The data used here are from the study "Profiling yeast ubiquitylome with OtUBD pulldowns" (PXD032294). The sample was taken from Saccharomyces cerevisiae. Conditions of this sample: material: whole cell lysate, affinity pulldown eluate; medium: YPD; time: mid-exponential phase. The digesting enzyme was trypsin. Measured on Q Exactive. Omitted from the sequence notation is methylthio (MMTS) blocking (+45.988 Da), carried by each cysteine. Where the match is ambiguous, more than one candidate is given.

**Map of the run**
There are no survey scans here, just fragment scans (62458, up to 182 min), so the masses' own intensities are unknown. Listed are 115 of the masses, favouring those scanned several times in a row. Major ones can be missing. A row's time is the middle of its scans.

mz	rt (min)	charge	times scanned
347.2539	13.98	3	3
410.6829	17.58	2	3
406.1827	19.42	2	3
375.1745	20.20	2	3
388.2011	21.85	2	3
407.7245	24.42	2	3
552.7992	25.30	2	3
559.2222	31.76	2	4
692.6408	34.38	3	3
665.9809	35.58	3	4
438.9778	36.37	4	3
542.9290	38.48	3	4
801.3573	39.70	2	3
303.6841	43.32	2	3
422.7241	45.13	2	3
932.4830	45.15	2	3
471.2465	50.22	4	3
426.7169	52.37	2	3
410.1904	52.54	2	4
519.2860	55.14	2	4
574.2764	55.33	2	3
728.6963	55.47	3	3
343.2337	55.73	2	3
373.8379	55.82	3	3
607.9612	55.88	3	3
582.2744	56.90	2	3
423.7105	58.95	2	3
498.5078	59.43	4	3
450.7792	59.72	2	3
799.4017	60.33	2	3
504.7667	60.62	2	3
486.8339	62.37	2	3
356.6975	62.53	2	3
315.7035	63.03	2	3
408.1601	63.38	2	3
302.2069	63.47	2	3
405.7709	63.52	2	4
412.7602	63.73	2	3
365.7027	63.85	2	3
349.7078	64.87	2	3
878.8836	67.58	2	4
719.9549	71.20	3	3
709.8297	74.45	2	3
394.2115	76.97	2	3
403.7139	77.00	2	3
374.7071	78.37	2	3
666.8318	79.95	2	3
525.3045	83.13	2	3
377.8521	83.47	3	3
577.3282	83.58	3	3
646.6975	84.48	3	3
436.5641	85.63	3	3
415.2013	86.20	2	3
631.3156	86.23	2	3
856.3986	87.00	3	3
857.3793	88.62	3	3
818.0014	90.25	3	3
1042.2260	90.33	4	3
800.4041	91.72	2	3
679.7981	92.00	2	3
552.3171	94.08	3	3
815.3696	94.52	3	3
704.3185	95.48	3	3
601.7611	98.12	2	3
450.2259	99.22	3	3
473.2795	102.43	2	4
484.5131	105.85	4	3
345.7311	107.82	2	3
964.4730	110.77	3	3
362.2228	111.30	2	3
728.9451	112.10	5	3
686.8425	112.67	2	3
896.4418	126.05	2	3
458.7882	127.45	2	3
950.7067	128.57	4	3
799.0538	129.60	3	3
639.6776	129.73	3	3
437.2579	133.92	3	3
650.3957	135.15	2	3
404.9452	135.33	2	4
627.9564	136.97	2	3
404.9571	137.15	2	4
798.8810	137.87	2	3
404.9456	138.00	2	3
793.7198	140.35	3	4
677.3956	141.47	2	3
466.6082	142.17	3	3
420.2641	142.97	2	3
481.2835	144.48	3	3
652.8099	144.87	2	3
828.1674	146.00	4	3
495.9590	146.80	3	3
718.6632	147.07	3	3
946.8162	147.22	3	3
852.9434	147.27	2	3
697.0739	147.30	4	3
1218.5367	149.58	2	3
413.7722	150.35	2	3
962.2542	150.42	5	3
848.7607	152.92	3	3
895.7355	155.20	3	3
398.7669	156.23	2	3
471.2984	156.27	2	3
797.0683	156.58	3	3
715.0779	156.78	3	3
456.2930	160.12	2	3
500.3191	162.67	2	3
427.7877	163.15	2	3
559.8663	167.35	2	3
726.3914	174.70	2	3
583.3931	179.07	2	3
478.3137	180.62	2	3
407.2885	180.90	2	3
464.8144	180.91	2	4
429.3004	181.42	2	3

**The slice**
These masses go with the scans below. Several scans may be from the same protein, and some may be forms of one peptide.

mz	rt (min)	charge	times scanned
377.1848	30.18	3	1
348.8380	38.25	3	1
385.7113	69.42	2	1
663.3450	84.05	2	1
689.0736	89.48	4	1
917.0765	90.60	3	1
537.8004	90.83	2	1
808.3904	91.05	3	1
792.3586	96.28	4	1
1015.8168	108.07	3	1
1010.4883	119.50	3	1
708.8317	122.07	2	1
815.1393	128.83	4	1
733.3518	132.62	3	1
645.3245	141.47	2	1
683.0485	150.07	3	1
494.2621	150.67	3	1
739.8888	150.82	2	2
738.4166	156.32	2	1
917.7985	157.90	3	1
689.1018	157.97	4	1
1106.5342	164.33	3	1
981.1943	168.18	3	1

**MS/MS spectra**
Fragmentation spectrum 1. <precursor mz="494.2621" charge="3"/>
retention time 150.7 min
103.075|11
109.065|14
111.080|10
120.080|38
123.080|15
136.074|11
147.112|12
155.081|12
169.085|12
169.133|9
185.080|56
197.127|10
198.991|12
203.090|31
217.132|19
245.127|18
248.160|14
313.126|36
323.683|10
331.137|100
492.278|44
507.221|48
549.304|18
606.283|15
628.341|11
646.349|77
Annotation:
mz,ion
147.11,y1
248.16,y2
492.28,y4
549.30,y5
646.35,y6
323.68,y6^2
197.13,b2
606.28,b5
628.34,y6-H2O
169.13,a2
507.22,int PFFD
120.08,imm(F)
Proposed peptide: VPFFDLNPGPFTK via the M+2 peak
ID confidence: secure
From: Oligopeptide transporter 1 (OPT1, P40897)

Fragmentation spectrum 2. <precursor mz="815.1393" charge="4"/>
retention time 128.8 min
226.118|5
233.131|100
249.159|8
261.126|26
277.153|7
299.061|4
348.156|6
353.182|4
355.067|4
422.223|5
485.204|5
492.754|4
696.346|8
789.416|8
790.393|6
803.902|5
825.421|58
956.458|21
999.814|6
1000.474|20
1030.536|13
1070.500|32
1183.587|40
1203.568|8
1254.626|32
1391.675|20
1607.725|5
Annotation:
mz,ion
825.42,y6
956.46,y7
1070.50,y8
1183.59,y9
1254.63,y10
1391.68,y11
696.35,y11^2
999.81,y28^3
261.13,b2
348.16,b3
233.13,a2
Proposed peptide: M[Oxidation]ISQGTAGEGDKDTFVAAAHALNMPYYQVR
ID confidence: probable
From: Alpha-1,2-mannosyltransferase MNN5 (MNN5, P46982)

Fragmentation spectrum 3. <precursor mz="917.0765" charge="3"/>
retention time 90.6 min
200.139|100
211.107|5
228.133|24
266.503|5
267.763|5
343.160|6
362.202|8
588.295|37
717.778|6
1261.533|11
Annotation:
mz,ion
362.20,y3
588.30,y5
228.13,b2
343.16,b3
211.11,b2-NH3
200.14,a2
Proposed peptide: NIDEDVNNLTATTDEEDRDPESQK via the M+1 peak
ID confidence: uncertain
From: Oligopeptide transporter 1 (OPT1, P40897), if the peptide is right

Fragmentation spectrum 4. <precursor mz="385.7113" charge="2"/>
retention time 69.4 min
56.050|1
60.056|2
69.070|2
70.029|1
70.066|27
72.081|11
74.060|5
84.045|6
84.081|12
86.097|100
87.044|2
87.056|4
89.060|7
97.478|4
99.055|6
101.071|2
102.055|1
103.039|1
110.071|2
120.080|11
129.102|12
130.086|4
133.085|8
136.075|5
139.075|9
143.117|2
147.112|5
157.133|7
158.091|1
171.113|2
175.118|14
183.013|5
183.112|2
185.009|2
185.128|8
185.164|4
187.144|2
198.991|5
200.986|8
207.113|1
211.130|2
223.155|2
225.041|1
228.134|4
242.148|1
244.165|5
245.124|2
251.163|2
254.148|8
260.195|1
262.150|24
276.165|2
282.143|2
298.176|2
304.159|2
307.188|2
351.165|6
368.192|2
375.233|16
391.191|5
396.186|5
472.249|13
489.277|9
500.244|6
Annotation:
mz,ion
175.12,y1
262.15,y2
375.23,y3
489.28,y4
282.14,b3
396.19,b4
158.09,y1-NH3
245.12,y2-NH3
472.25,y4-NH3
84.05,a1
254.15,a3
368.19,a4
143.12,int GL-CO
171.11,int GL
228.13,int LN
86.10,imm(L/I)
87.06,imm(N)
101.07,imm(Q)
Proposed peptide: [Gln->pyro-Glu]-QGLNLSR
ID confidence: secure
From: Oligopeptide transporter 1 (OPT1, P40897)

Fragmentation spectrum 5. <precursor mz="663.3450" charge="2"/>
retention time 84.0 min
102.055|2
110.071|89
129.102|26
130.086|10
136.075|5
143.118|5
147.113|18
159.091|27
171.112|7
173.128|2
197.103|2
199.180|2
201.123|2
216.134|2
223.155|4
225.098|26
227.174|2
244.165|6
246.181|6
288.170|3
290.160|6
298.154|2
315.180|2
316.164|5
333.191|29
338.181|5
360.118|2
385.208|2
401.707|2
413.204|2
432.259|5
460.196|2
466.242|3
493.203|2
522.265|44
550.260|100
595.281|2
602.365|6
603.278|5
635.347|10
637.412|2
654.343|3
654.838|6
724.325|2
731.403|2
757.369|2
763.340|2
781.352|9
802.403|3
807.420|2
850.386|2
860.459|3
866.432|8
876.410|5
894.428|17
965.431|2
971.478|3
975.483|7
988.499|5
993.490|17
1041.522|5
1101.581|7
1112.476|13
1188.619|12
Annotation:
mz,ion
147.11,y1
333.19,y2
432.26,y3
602.37,y5
731.40,y6
860.46,y7
988.50,y8
1101.58,y9
1188.62,y10
225.10,b2
338.18,b3
466.24,b4
595.28,b5
724.33,b6
781.35,b7
894.43,b8
993.49,b9
129.10,y1-H2O
130.09,y1-NH3
315.18,y2-H2O
316.16,y2-NH3
971.48,y8-NH3
763.34,b7-H2O
876.41,b8-H2O
975.48,b9-H2O
197.10,a2
866.43,a8
654.34,p-H2O^2
654.84,p-NH3^2
143.12,int GL-CO
171.11,int GL
173.13,int SI-CO
201.12,int SI
102.06,imm(E)
110.07,imm(H)
159.09,imm(W)
Proposed peptide: HSIQEEGLVWK
ID confidence: secure
From: Oligopeptide transporter 1 (OPT1, P40897)

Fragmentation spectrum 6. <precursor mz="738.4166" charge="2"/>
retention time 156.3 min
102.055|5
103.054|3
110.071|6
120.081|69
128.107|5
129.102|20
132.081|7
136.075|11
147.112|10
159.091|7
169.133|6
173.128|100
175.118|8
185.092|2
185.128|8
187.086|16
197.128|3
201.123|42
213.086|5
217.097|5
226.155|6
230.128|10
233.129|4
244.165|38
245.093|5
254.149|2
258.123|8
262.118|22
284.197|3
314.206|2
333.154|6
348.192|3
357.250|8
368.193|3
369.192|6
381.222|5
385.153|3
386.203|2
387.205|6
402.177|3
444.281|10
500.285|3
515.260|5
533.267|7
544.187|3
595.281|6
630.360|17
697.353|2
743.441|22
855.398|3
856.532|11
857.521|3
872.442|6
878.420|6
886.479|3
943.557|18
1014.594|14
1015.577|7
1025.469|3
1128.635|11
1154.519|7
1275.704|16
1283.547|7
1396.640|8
Annotation:
mz,ion
147.11,y1
244.17,y2
357.25,y3
444.28,y4
630.36,y5
743.44,y6
856.53,y7
943.56,y8
1014.59,y9
1128.64,y10
1275.70,y11
201.12,b2
348.19,b3
533.27,b5
129.10,y1-H2O
226.16,y2-H2O
515.26,b5-H2O
173.13,a2
262.12,int FN
314.21,int SII
333.15,int FNA
369.19,int IWS-H2O
386.20,int NASI
387.21,int IWS
500.29,int SIIW
120.08,imm(F)
159.09,imm(W)
Proposed peptide: TVFNASIIWSLPK
ID confidence: secure
From: Oligopeptide transporter 1 (OPT1, P40897)

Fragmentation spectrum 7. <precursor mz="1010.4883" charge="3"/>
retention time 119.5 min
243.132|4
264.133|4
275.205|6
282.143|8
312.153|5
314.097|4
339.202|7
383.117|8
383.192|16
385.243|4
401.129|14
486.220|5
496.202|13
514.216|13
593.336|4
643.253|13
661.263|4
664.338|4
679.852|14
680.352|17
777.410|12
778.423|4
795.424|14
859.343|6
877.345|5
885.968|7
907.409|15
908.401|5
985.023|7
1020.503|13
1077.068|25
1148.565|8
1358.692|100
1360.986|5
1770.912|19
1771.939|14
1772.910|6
Annotation:
mz,ion
275.21,y2
907.41,y7
1020.50,y8
1148.57,y9
1358.69,y11
679.85,y11^2
1770.91,y15
885.97,y15^2
985.02,y17^2
1077.07,y19^2
661.26,b6
877.35,b8
314.10,b3-H2O
401.13,b4-H2O
514.22,b5-H2O
643.25,b6-H2O
859.34,b8-H2O
243.13,int LE
264.13,int PSP-H2O
282.14,int PSP
339.20,int PIQ
383.19,int PSPT
680.35,y11^2 M+1
Proposed peptide: ESDSLESEPSPTPTTIPIQINMEEEKK
ID confidence: probable
From: Oligopeptide transporter 1 (OPT1, P40897)

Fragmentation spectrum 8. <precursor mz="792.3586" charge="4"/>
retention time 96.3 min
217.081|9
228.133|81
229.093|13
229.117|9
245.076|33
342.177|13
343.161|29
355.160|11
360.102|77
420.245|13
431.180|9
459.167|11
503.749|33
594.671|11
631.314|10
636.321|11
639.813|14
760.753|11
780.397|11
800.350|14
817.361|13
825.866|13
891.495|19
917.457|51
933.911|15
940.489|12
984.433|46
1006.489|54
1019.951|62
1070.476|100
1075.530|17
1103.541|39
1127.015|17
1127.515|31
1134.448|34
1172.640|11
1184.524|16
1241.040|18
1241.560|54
Annotation:
mz,ion
780.40,y6
1006.49,y8
503.75,y8^2
825.87,y13^2
933.91,y15^2
984.43,y16^2
1019.95,y17^2
1070.48,y18^2
1127.02,y19^2
1241.04,y21^2
228.13,b2
343.16,b3
800.35,b7
817.36,y13-NH3^2
217.08,int TD
229.09,int NN
229.12,int ID
245.08,int DE
342.18,int NNL
360.10,int DED
1127.52,y19^2 M+1
Proposed peptide: NIDEDVNNLTATTDEEDRDPESQKFDR
ID confidence: probable
From: Oligopeptide transporter 1 (OPT1, P40897)

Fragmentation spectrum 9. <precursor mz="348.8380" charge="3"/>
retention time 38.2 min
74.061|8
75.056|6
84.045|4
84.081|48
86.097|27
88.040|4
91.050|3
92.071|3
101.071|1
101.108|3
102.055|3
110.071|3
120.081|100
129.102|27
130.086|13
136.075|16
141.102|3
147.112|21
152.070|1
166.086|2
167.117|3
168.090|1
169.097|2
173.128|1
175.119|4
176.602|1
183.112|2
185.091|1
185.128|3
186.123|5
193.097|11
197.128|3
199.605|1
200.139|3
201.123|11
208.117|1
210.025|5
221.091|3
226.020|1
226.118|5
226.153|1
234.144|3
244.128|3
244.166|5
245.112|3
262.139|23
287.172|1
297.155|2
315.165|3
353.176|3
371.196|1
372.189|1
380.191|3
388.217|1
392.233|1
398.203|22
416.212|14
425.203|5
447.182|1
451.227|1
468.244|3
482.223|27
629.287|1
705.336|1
Annotation:
mz,ion
147.11,y1
74.06,y1^2
262.14,y2
425.20,y3
482.22,y4
629.29,y5
186.12,b2
315.17,b3
416.21,b4
129.10,y1-H2O
130.09,y1-NH3
244.13,y2-H2O
245.11,y2-NH3
169.10,b2-NH3
297.16,b3-H2O
398.20,b4-H2O
199.61,b4-H2O^2
101.11,a1
287.17,a3
388.22,a4
193.10,int GY-CO
221.09,int GY
84.05,imm(E-H2O)
84.08,imm(K-NH3)
88.04,imm(D)
102.06,imm(E)
120.08,imm(F)
136.08,imm(Y)
Proposed peptide: KGETFGYDK
ID confidence: secure
From: Oligopeptide transporter 1 (OPT1, P40897)

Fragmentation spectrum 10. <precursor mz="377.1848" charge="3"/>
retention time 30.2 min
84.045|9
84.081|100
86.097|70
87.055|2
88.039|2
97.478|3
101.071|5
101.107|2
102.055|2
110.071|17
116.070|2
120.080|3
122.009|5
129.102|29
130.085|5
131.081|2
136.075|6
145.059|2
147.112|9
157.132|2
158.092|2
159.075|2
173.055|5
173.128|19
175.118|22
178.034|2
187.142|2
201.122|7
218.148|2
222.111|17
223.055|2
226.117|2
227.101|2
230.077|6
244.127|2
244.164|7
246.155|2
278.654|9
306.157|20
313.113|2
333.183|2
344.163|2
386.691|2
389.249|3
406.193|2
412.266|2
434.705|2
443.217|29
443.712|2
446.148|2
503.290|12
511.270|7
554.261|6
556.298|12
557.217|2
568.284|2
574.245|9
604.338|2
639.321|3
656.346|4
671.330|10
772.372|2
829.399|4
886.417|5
Annotation:
mz,ion
175.12,y1
306.16,y2
443.22,y3
222.11,y3^2
556.30,y4
278.65,y4^2
671.33,y5
772.37,y6
386.69,y6^2
829.40,y7
886.42,y8
443.71,y8^2
244.13,b2
574.25,b6
344.16,b7^2
158.09,y1-NH3
406.19,y7-H2O^2
434.71,y8-H2O^2
226.12,b2-H2O
227.10,b2-NH3
557.22,b6-NH3
101.11,a1
131.08,int GT-CO
145.06,int N[Deamidated]G-CO
159.08,int GT
173.06,int N[Deamidated]G
230.08,int N[Deamidated]GG
84.08,imm(K-NH3)
86.10,imm(L/I)
88.04,imm(D)
110.07,imm(H)
Proposed peptide: KN[Deamidated]GGTDIHMR
ID confidence: secure
From: Oligopeptide transporter 1 (OPT1, P40897)

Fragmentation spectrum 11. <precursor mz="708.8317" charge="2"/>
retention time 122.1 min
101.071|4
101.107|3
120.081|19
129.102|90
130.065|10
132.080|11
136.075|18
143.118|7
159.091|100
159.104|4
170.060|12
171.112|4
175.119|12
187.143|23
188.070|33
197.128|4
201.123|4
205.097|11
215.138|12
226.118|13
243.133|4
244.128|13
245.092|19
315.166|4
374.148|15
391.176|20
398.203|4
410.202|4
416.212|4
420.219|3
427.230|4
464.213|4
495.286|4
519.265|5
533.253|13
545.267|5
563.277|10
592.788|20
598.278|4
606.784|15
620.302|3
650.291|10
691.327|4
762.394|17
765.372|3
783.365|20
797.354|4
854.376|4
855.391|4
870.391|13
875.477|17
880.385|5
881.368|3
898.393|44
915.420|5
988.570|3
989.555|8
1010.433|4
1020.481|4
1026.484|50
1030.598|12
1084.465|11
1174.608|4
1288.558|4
Against scan 9, the neutral mass is about 372.16 Da heavier. Recurring here: that scan's b3 and b4. Moved by the same mass: scan 9's y1 to 519.27 (y3 here), y3 to 797.35 (y5 here), y4 to 854.38 (y6 here).
Annotation:
mz,ion
205.10,y1
391.18,y2
519.27,y3
797.35,y5
854.38,y6
1288.56,y10
315.17,b3
416.21,b4
563.28,b5
620.30,b6
783.37,b7
898.39,b8
1026.48,b9
606.78,b10^2
398.20,b4-H2O
545.27,b5-H2O
880.39,b8-H2O
881.37,b8-NH3
598.28,b10-NH3^2
101.11,a1
870.39,a8
244.13,int DK
464.21,int GYDK
120.08,imm(F)
136.08,imm(Y)
159.09,imm(W)
Proposed peptide: KGETFGYDKWW
ID confidence: secure
From: Oligopeptide transporter 1 (OPT1, P40897)

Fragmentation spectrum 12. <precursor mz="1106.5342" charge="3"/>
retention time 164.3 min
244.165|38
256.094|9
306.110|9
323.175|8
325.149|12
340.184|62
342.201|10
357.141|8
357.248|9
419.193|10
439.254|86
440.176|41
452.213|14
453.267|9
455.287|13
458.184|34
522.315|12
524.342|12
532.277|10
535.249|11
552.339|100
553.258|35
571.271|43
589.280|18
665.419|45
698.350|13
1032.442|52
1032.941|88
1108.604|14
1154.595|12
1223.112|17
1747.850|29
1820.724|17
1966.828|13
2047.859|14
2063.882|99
Annotation:
mz,ion
244.17,y2
357.25,y3
1966.83,y16
2063.88,y17
1032.44,y17^2
589.28,b6
256.09,b3-H2O
357.14,b4-H2O
458.18,b5-H2O
571.27,b6-H2O
340.18,int PIE
342.20,int IEV
439.25,int PIEV
453.27,int LPIE
455.29,int IEVI
552.34,int PIEVI
665.42,int PIEVII
1032.94,y17^2 M+1
Proposed peptide: DTGTTLPIEVIIPPQDEGEDDFCKNWLPK via the M+1 peak
ID confidence: uncertain
From: Alpha-1,2-mannosyltransferase MNN5 (MNN5, P46982), if the peptide is right

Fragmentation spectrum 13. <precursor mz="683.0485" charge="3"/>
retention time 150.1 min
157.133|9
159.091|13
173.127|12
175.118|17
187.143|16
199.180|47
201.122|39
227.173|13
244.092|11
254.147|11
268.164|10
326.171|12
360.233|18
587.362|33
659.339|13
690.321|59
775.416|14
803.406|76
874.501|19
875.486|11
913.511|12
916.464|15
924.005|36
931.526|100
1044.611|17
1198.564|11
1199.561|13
Annotation:
mz,ion
175.12,y1
360.23,y3
587.36,y5
874.50,y8
931.53,y9
1044.61,y10
875.49,y16^2
924.01,y17^2
201.12,b2
913.51,y9-H2O
173.13,a2
199.18,int II-CO
227.17,int II
690.32,int PPAFYN
Proposed peptide: VTPPAFYNIIGSSINIGKR
ID confidence: probable
From: Alpha-1,2-mannosyltransferase MNN5 (MNN5, P46982)

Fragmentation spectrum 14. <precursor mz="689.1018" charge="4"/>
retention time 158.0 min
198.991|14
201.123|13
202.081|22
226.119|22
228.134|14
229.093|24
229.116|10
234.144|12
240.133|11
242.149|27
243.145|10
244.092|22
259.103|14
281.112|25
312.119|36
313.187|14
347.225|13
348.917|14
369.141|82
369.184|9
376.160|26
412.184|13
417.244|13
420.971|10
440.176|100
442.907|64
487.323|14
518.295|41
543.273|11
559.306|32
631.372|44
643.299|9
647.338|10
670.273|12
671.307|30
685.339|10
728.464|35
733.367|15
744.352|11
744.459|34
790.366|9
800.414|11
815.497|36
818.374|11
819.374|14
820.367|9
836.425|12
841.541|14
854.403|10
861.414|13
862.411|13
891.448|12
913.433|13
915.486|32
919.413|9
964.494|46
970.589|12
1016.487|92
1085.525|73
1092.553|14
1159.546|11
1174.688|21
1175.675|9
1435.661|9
Annotation:
mz,ion
234.14,y2
347.23,y3
559.31,y5
733.37,y7
1016.49,y10
800.41,y15^2
229.09,b2
376.16,b3
854.40,b7
891.45,y17-NH3^2
Proposed peptide: NNFYTTLVQAIVENKPADSSPDLSK via the M+2 peak
ID confidence: favoured
Other contenders: NNFYTTLVQAIVEN[Deamidated]KPADSSPDLSK via the M+1 peak - outside chance
The extra dalton could be deamidation or an isotope peak.
From: Alpha-1,2-mannosyltransferase MNN5 (MNN5, P46982)

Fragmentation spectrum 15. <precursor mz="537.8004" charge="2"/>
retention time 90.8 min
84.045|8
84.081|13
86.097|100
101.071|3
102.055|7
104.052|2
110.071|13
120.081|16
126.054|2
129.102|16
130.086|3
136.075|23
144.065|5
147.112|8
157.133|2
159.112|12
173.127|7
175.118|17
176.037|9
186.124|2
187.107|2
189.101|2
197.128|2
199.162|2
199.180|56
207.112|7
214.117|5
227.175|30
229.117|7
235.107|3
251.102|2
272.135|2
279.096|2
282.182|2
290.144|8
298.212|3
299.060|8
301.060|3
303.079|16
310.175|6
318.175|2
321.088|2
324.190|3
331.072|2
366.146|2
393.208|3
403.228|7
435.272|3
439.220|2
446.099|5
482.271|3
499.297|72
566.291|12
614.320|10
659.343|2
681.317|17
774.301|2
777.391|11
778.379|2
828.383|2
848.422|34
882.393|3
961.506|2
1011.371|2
Annotation:
mz,ion
175.12,y1
499.30,y4
614.32,y5
777.39,y6
848.42,y7
961.51,y8
227.18,b2
298.21,b3
272.14,y2-NH3
482.27,y4-NH3
199.18,a2
207.11,int AY-CO
235.11,int AY
251.10,int YD-CO
279.10,int YD
86.10,imm(L/I)
136.08,imm(Y)
Proposed peptide: LLAYDPINR
ID confidence: secure
From: Cyclin-dependent kinase 1 (CDC28, P00546)

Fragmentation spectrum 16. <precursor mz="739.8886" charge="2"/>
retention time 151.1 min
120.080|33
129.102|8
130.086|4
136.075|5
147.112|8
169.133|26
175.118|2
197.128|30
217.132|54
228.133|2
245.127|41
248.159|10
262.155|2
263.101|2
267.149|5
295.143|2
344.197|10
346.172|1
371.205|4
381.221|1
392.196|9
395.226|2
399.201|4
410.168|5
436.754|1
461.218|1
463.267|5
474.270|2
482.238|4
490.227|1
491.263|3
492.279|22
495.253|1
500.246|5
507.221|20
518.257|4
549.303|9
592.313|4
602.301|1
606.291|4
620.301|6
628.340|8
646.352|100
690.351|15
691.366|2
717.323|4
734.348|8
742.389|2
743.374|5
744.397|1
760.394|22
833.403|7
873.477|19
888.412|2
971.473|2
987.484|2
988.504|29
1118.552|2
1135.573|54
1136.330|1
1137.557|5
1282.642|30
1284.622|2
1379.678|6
Annotation:
mz,ion
147.11,y1
248.16,y2
395.23,y3
492.28,y4
549.30,y5
646.35,y6
760.39,y7
873.48,y8
988.50,y9
1135.57,y10
1282.64,y11
690.35,y12^2
197.13,b2
344.20,b3
491.26,b4
606.29,b5
987.48,b9
129.10,y1-H2O
130.09,y1-NH3
474.27,y4-H2O
628.34,y6-H2O
742.39,y7-H2O
743.37,y7-NH3
971.47,y9-NH3
1118.55,y10-NH3
169.13,a2
463.27,a4
217.13,int PF-CO
228.13,int LN
245.13,int PF
263.10,int FD
267.15,int FF-CO
295.14,int FF
346.17,int PFT
392.20,int PFF
399.20,int PGPF
410.17,int FFD
490.23,int FDLN
500.25,int PGPFT
507.22,int PFFD
620.30,int PFFDL
734.35,int PFFDLN
120.08,imm(F)
Proposed peptide: VPFFDLNPGPFTK
ID confidence: secure
From: Oligopeptide transporter 1 (OPT1, P40897)

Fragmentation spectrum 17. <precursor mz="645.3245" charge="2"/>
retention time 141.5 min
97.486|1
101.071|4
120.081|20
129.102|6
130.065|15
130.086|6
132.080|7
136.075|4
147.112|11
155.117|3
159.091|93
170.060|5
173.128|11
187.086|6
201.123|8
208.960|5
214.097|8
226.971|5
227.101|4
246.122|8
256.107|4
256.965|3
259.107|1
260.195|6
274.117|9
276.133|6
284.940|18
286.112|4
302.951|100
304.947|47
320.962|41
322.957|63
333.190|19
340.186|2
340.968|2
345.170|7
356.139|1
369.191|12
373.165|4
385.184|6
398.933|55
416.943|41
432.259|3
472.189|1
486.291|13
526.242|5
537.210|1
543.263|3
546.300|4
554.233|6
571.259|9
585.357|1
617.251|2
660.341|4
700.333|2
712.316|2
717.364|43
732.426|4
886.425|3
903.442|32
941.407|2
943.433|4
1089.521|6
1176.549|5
Annotation:
mz,ion
147.11,y1
333.19,y2
432.26,y3
546.30,y4
660.34,y5
717.36,y6
903.44,y7
1089.52,y8
1176.55,y9
201.12,b2
129.10,y1-H2O
130.09,y1-NH3
700.33,y6-NH3
369.19,b3-H2O
173.13,a2
286.11,int GNN
385.18,int GNNV
472.19,int WGNN
159.09,imm(W)
Proposed peptide: LSWWGNNVWK
ID confidence: secure
From: Oligopeptide transporter 1 (OPT1, P40897)

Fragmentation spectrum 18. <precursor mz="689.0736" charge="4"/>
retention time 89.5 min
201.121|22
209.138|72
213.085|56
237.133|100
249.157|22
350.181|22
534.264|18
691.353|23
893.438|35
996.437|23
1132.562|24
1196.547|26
Annotation:
mz,ion
893.44,y8
1196.55,y11
237.13,b2
350.18,b6^2
534.26,b10-H2O^2
209.14,a2
213.09,int PD
Proposed peptide: HVPLHDLDGTM[Oxidation]PDLSSESGQM[Oxidation]VIDK
ID confidence: uncertain
From: Alpha-1,2-mannosyltransferase MNN5 (MNN5, P46982), if the peptide is right

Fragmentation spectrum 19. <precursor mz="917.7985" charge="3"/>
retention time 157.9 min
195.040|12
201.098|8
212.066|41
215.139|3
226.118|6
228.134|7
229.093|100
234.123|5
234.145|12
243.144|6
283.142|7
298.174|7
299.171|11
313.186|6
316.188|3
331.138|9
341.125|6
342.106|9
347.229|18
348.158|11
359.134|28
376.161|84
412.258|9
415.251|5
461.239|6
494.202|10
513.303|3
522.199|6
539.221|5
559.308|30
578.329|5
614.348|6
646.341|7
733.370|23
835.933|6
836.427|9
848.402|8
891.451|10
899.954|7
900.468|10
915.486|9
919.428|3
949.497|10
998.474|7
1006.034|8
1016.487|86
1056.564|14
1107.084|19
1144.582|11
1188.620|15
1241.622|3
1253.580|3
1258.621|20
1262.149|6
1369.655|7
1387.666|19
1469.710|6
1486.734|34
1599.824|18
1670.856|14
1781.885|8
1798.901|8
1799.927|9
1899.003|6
Annotation:
mz,ion
234.15,y2
347.23,y3
559.31,y5
646.34,y6
733.37,y7
848.40,y8
919.43,y9
1016.49,y10
1144.58,y11
1258.62,y12
1387.67,y13
1486.73,y14
1599.82,y15
1670.86,y16
835.93,y16^2
1798.90,y17
899.95,y17^2
949.50,y18^2
1006.03,y19^2
1056.56,y20^2
1107.08,y21^2
1188.62,y22^2
1262.15,y23^2
229.09,b2
376.16,b3
539.22,b4
998.47,y10-H2O
1369.66,y13-H2O
1469.71,y14-NH3
1781.89,y17-NH3
891.45,y17-NH3^2
212.07,b2-NH3
359.13,b3-NH3
522.20,b4-NH3
201.10,a2
215.14,int TL
228.13,int VQ
243.14,int NK
298.17,int TTL-H2O
299.17,int VQA
313.19,int QAI
316.19,int TTL
415.25,int TTLV
Proposed peptide: NNFYTTLVQAIVENKPADSSPDLSK
ID confidence: secure
From: Alpha-1,2-mannosyltransferase MNN5 (MNN5, P46982)

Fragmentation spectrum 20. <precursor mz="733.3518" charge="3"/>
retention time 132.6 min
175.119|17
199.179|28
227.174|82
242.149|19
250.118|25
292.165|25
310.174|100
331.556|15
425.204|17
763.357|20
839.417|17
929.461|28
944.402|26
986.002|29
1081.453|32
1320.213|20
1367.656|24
Annotation:
mz,ion
310.17,y2
425.20,y3
944.40,y7
1081.45,y8
763.36,b7
292.17,y2-H2O
242.15,int GLA
Proposed peptide: DDYKGLALLQHDFEQDYK
ID confidence: probable
From: Alpha-1,2-mannosyltransferase MNN5 (MNN5, P46982)

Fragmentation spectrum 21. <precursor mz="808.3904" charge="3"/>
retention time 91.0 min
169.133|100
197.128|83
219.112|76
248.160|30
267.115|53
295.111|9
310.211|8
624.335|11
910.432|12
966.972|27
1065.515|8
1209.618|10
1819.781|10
Annotation:
mz,ion
248.16,y2
624.34,y5
1209.62,y10
910.43,y16^2
966.97,y17^2
295.11,b2
267.12,a2
310.21,int PVI
Proposed peptide: YMPVISGSTYDNTQNKYNVTK
ID confidence: probable
From: Oligopeptide transporter 1 (OPT1, P40897)

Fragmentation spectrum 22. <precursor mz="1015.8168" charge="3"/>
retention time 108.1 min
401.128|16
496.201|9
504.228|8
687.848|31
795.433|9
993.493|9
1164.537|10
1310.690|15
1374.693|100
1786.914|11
Against scan 7, this peptide measures about 15.99 Da heavier. Moved by the same mass, divided by the ion's charge: scan 7's y9 to 1164.54, y11 to 1374.69, y11^2 to 687.85, y15 to 1786.91.
Annotation:
mz,ion
1164.54,y9
1374.69,y11
687.85,y11^2
1786.91,y15
1310.69,y11-CH4SO
401.13,b4-H2O
Proposed peptide: ESDSLESEPSPTPTTIPIQINM[Oxidation]EEEKK
ID confidence: uncertain
From: Oligopeptide transporter 1 (OPT1, P40897), if the peptide is right

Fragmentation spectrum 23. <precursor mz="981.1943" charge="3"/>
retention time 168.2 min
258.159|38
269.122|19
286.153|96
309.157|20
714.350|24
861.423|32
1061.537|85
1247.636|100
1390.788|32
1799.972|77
Annotation:
mz,ion
714.35,y6
861.42,y7
1061.54,y9
1247.64,y11
1799.97,y16
286.15,b2
258.16,a2
Proposed peptide: WVVNPASSIWPQTLISVSLFDSLHSR via the M+2 peak
ID confidence: uncertain
From: Oligopeptide transporter 1 (OPT1, P40897), if the peptide is right

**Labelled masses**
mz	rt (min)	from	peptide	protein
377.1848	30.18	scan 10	KN[Deamidated]GGTDIHMR	OPT1
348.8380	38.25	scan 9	KGETFGYDK	OPT1
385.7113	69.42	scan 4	[Gln->pyro-Glu]-QGLNLSR	OPT1
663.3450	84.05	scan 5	HSIQEEGLVWK	OPT1
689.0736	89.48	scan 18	HVPLHDLDGTM[Oxidation]PDLSSESGQM[Oxidation]VIDK (uncertain)	MNN5, if the peptide is right
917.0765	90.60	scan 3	NIDEDVNNLTATTDEEDRDPESQK via the M+1 peak (uncertain)	OPT1, if the peptide is right
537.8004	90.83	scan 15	LLAYDPINR	CDC28
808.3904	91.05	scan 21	YMPVISGSTYDNTQNKYNVTK	OPT1
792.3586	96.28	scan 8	NIDEDVNNLTATTDEEDRDPESQKFDR	OPT1
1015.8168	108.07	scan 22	ESDSLESEPSPTPTTIPIQINM[Oxidation]EEEKK (uncertain)	OPT1, if the peptide is right
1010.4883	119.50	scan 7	ESDSLESEPSPTPTTIPIQINMEEEKK	OPT1
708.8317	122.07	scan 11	KGETFGYDKWW	OPT1
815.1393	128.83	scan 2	M[Oxidation]ISQGTAGEGDKDTFVAAAHALNMPYYQVR	MNN5
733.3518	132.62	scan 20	DDYKGLALLQHDFEQDYK	MNN5
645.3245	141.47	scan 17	LSWWGNNVWK	OPT1
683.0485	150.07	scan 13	VTPPAFYNIIGSSINIGKR	MNN5
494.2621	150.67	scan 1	VPFFDLNPGPFTK via the M+2 peak	OPT1
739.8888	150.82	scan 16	VPFFDLNPGPFTK	OPT1
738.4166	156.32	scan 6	TVFNASIIWSLPK	OPT1
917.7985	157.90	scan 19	NNFYTTLVQAIVENKPADSSPDLSK	MNN5
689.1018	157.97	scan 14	NNFYTTLVQAIVENKPADSSPDLSK via the M+2 peak (uncertain)	MNN5
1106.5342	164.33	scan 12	DTGTTLPIEVIIPPQDEGEDDFCKNWLPK via the M+1 peak (uncertain)	MNN5, if the peptide is right
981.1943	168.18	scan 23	WVVNPASSIWPQTLISVSLFDSLHSR via the M+2 peak (uncertain)	OPT1, if the peptide is right

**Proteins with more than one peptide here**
- Scans 1, 4, 5, 6, 7, 8, 9, 10, 11, 16, 17 and 21: 11 peptides of Oligopeptide transporter 1 (OPT1, P40897). These scans cover residues 7-33, 39-76, 163-175, 383-403, 462-471, 571-577, 637-649, 765-774 and 789-799 of its 799 residues. Scans 3, 22 and 23 may belong here too.
- Scans 2, 13, 14, 19 and 20: 4 peptides of Alpha-1,2-mannosyltransferase MNN5 (MNN5, P46982). These scans cover residues 53-77, 278-296, 380-409 and 422-439 of its 586 residues. Scans 12 and 18 may belong here too.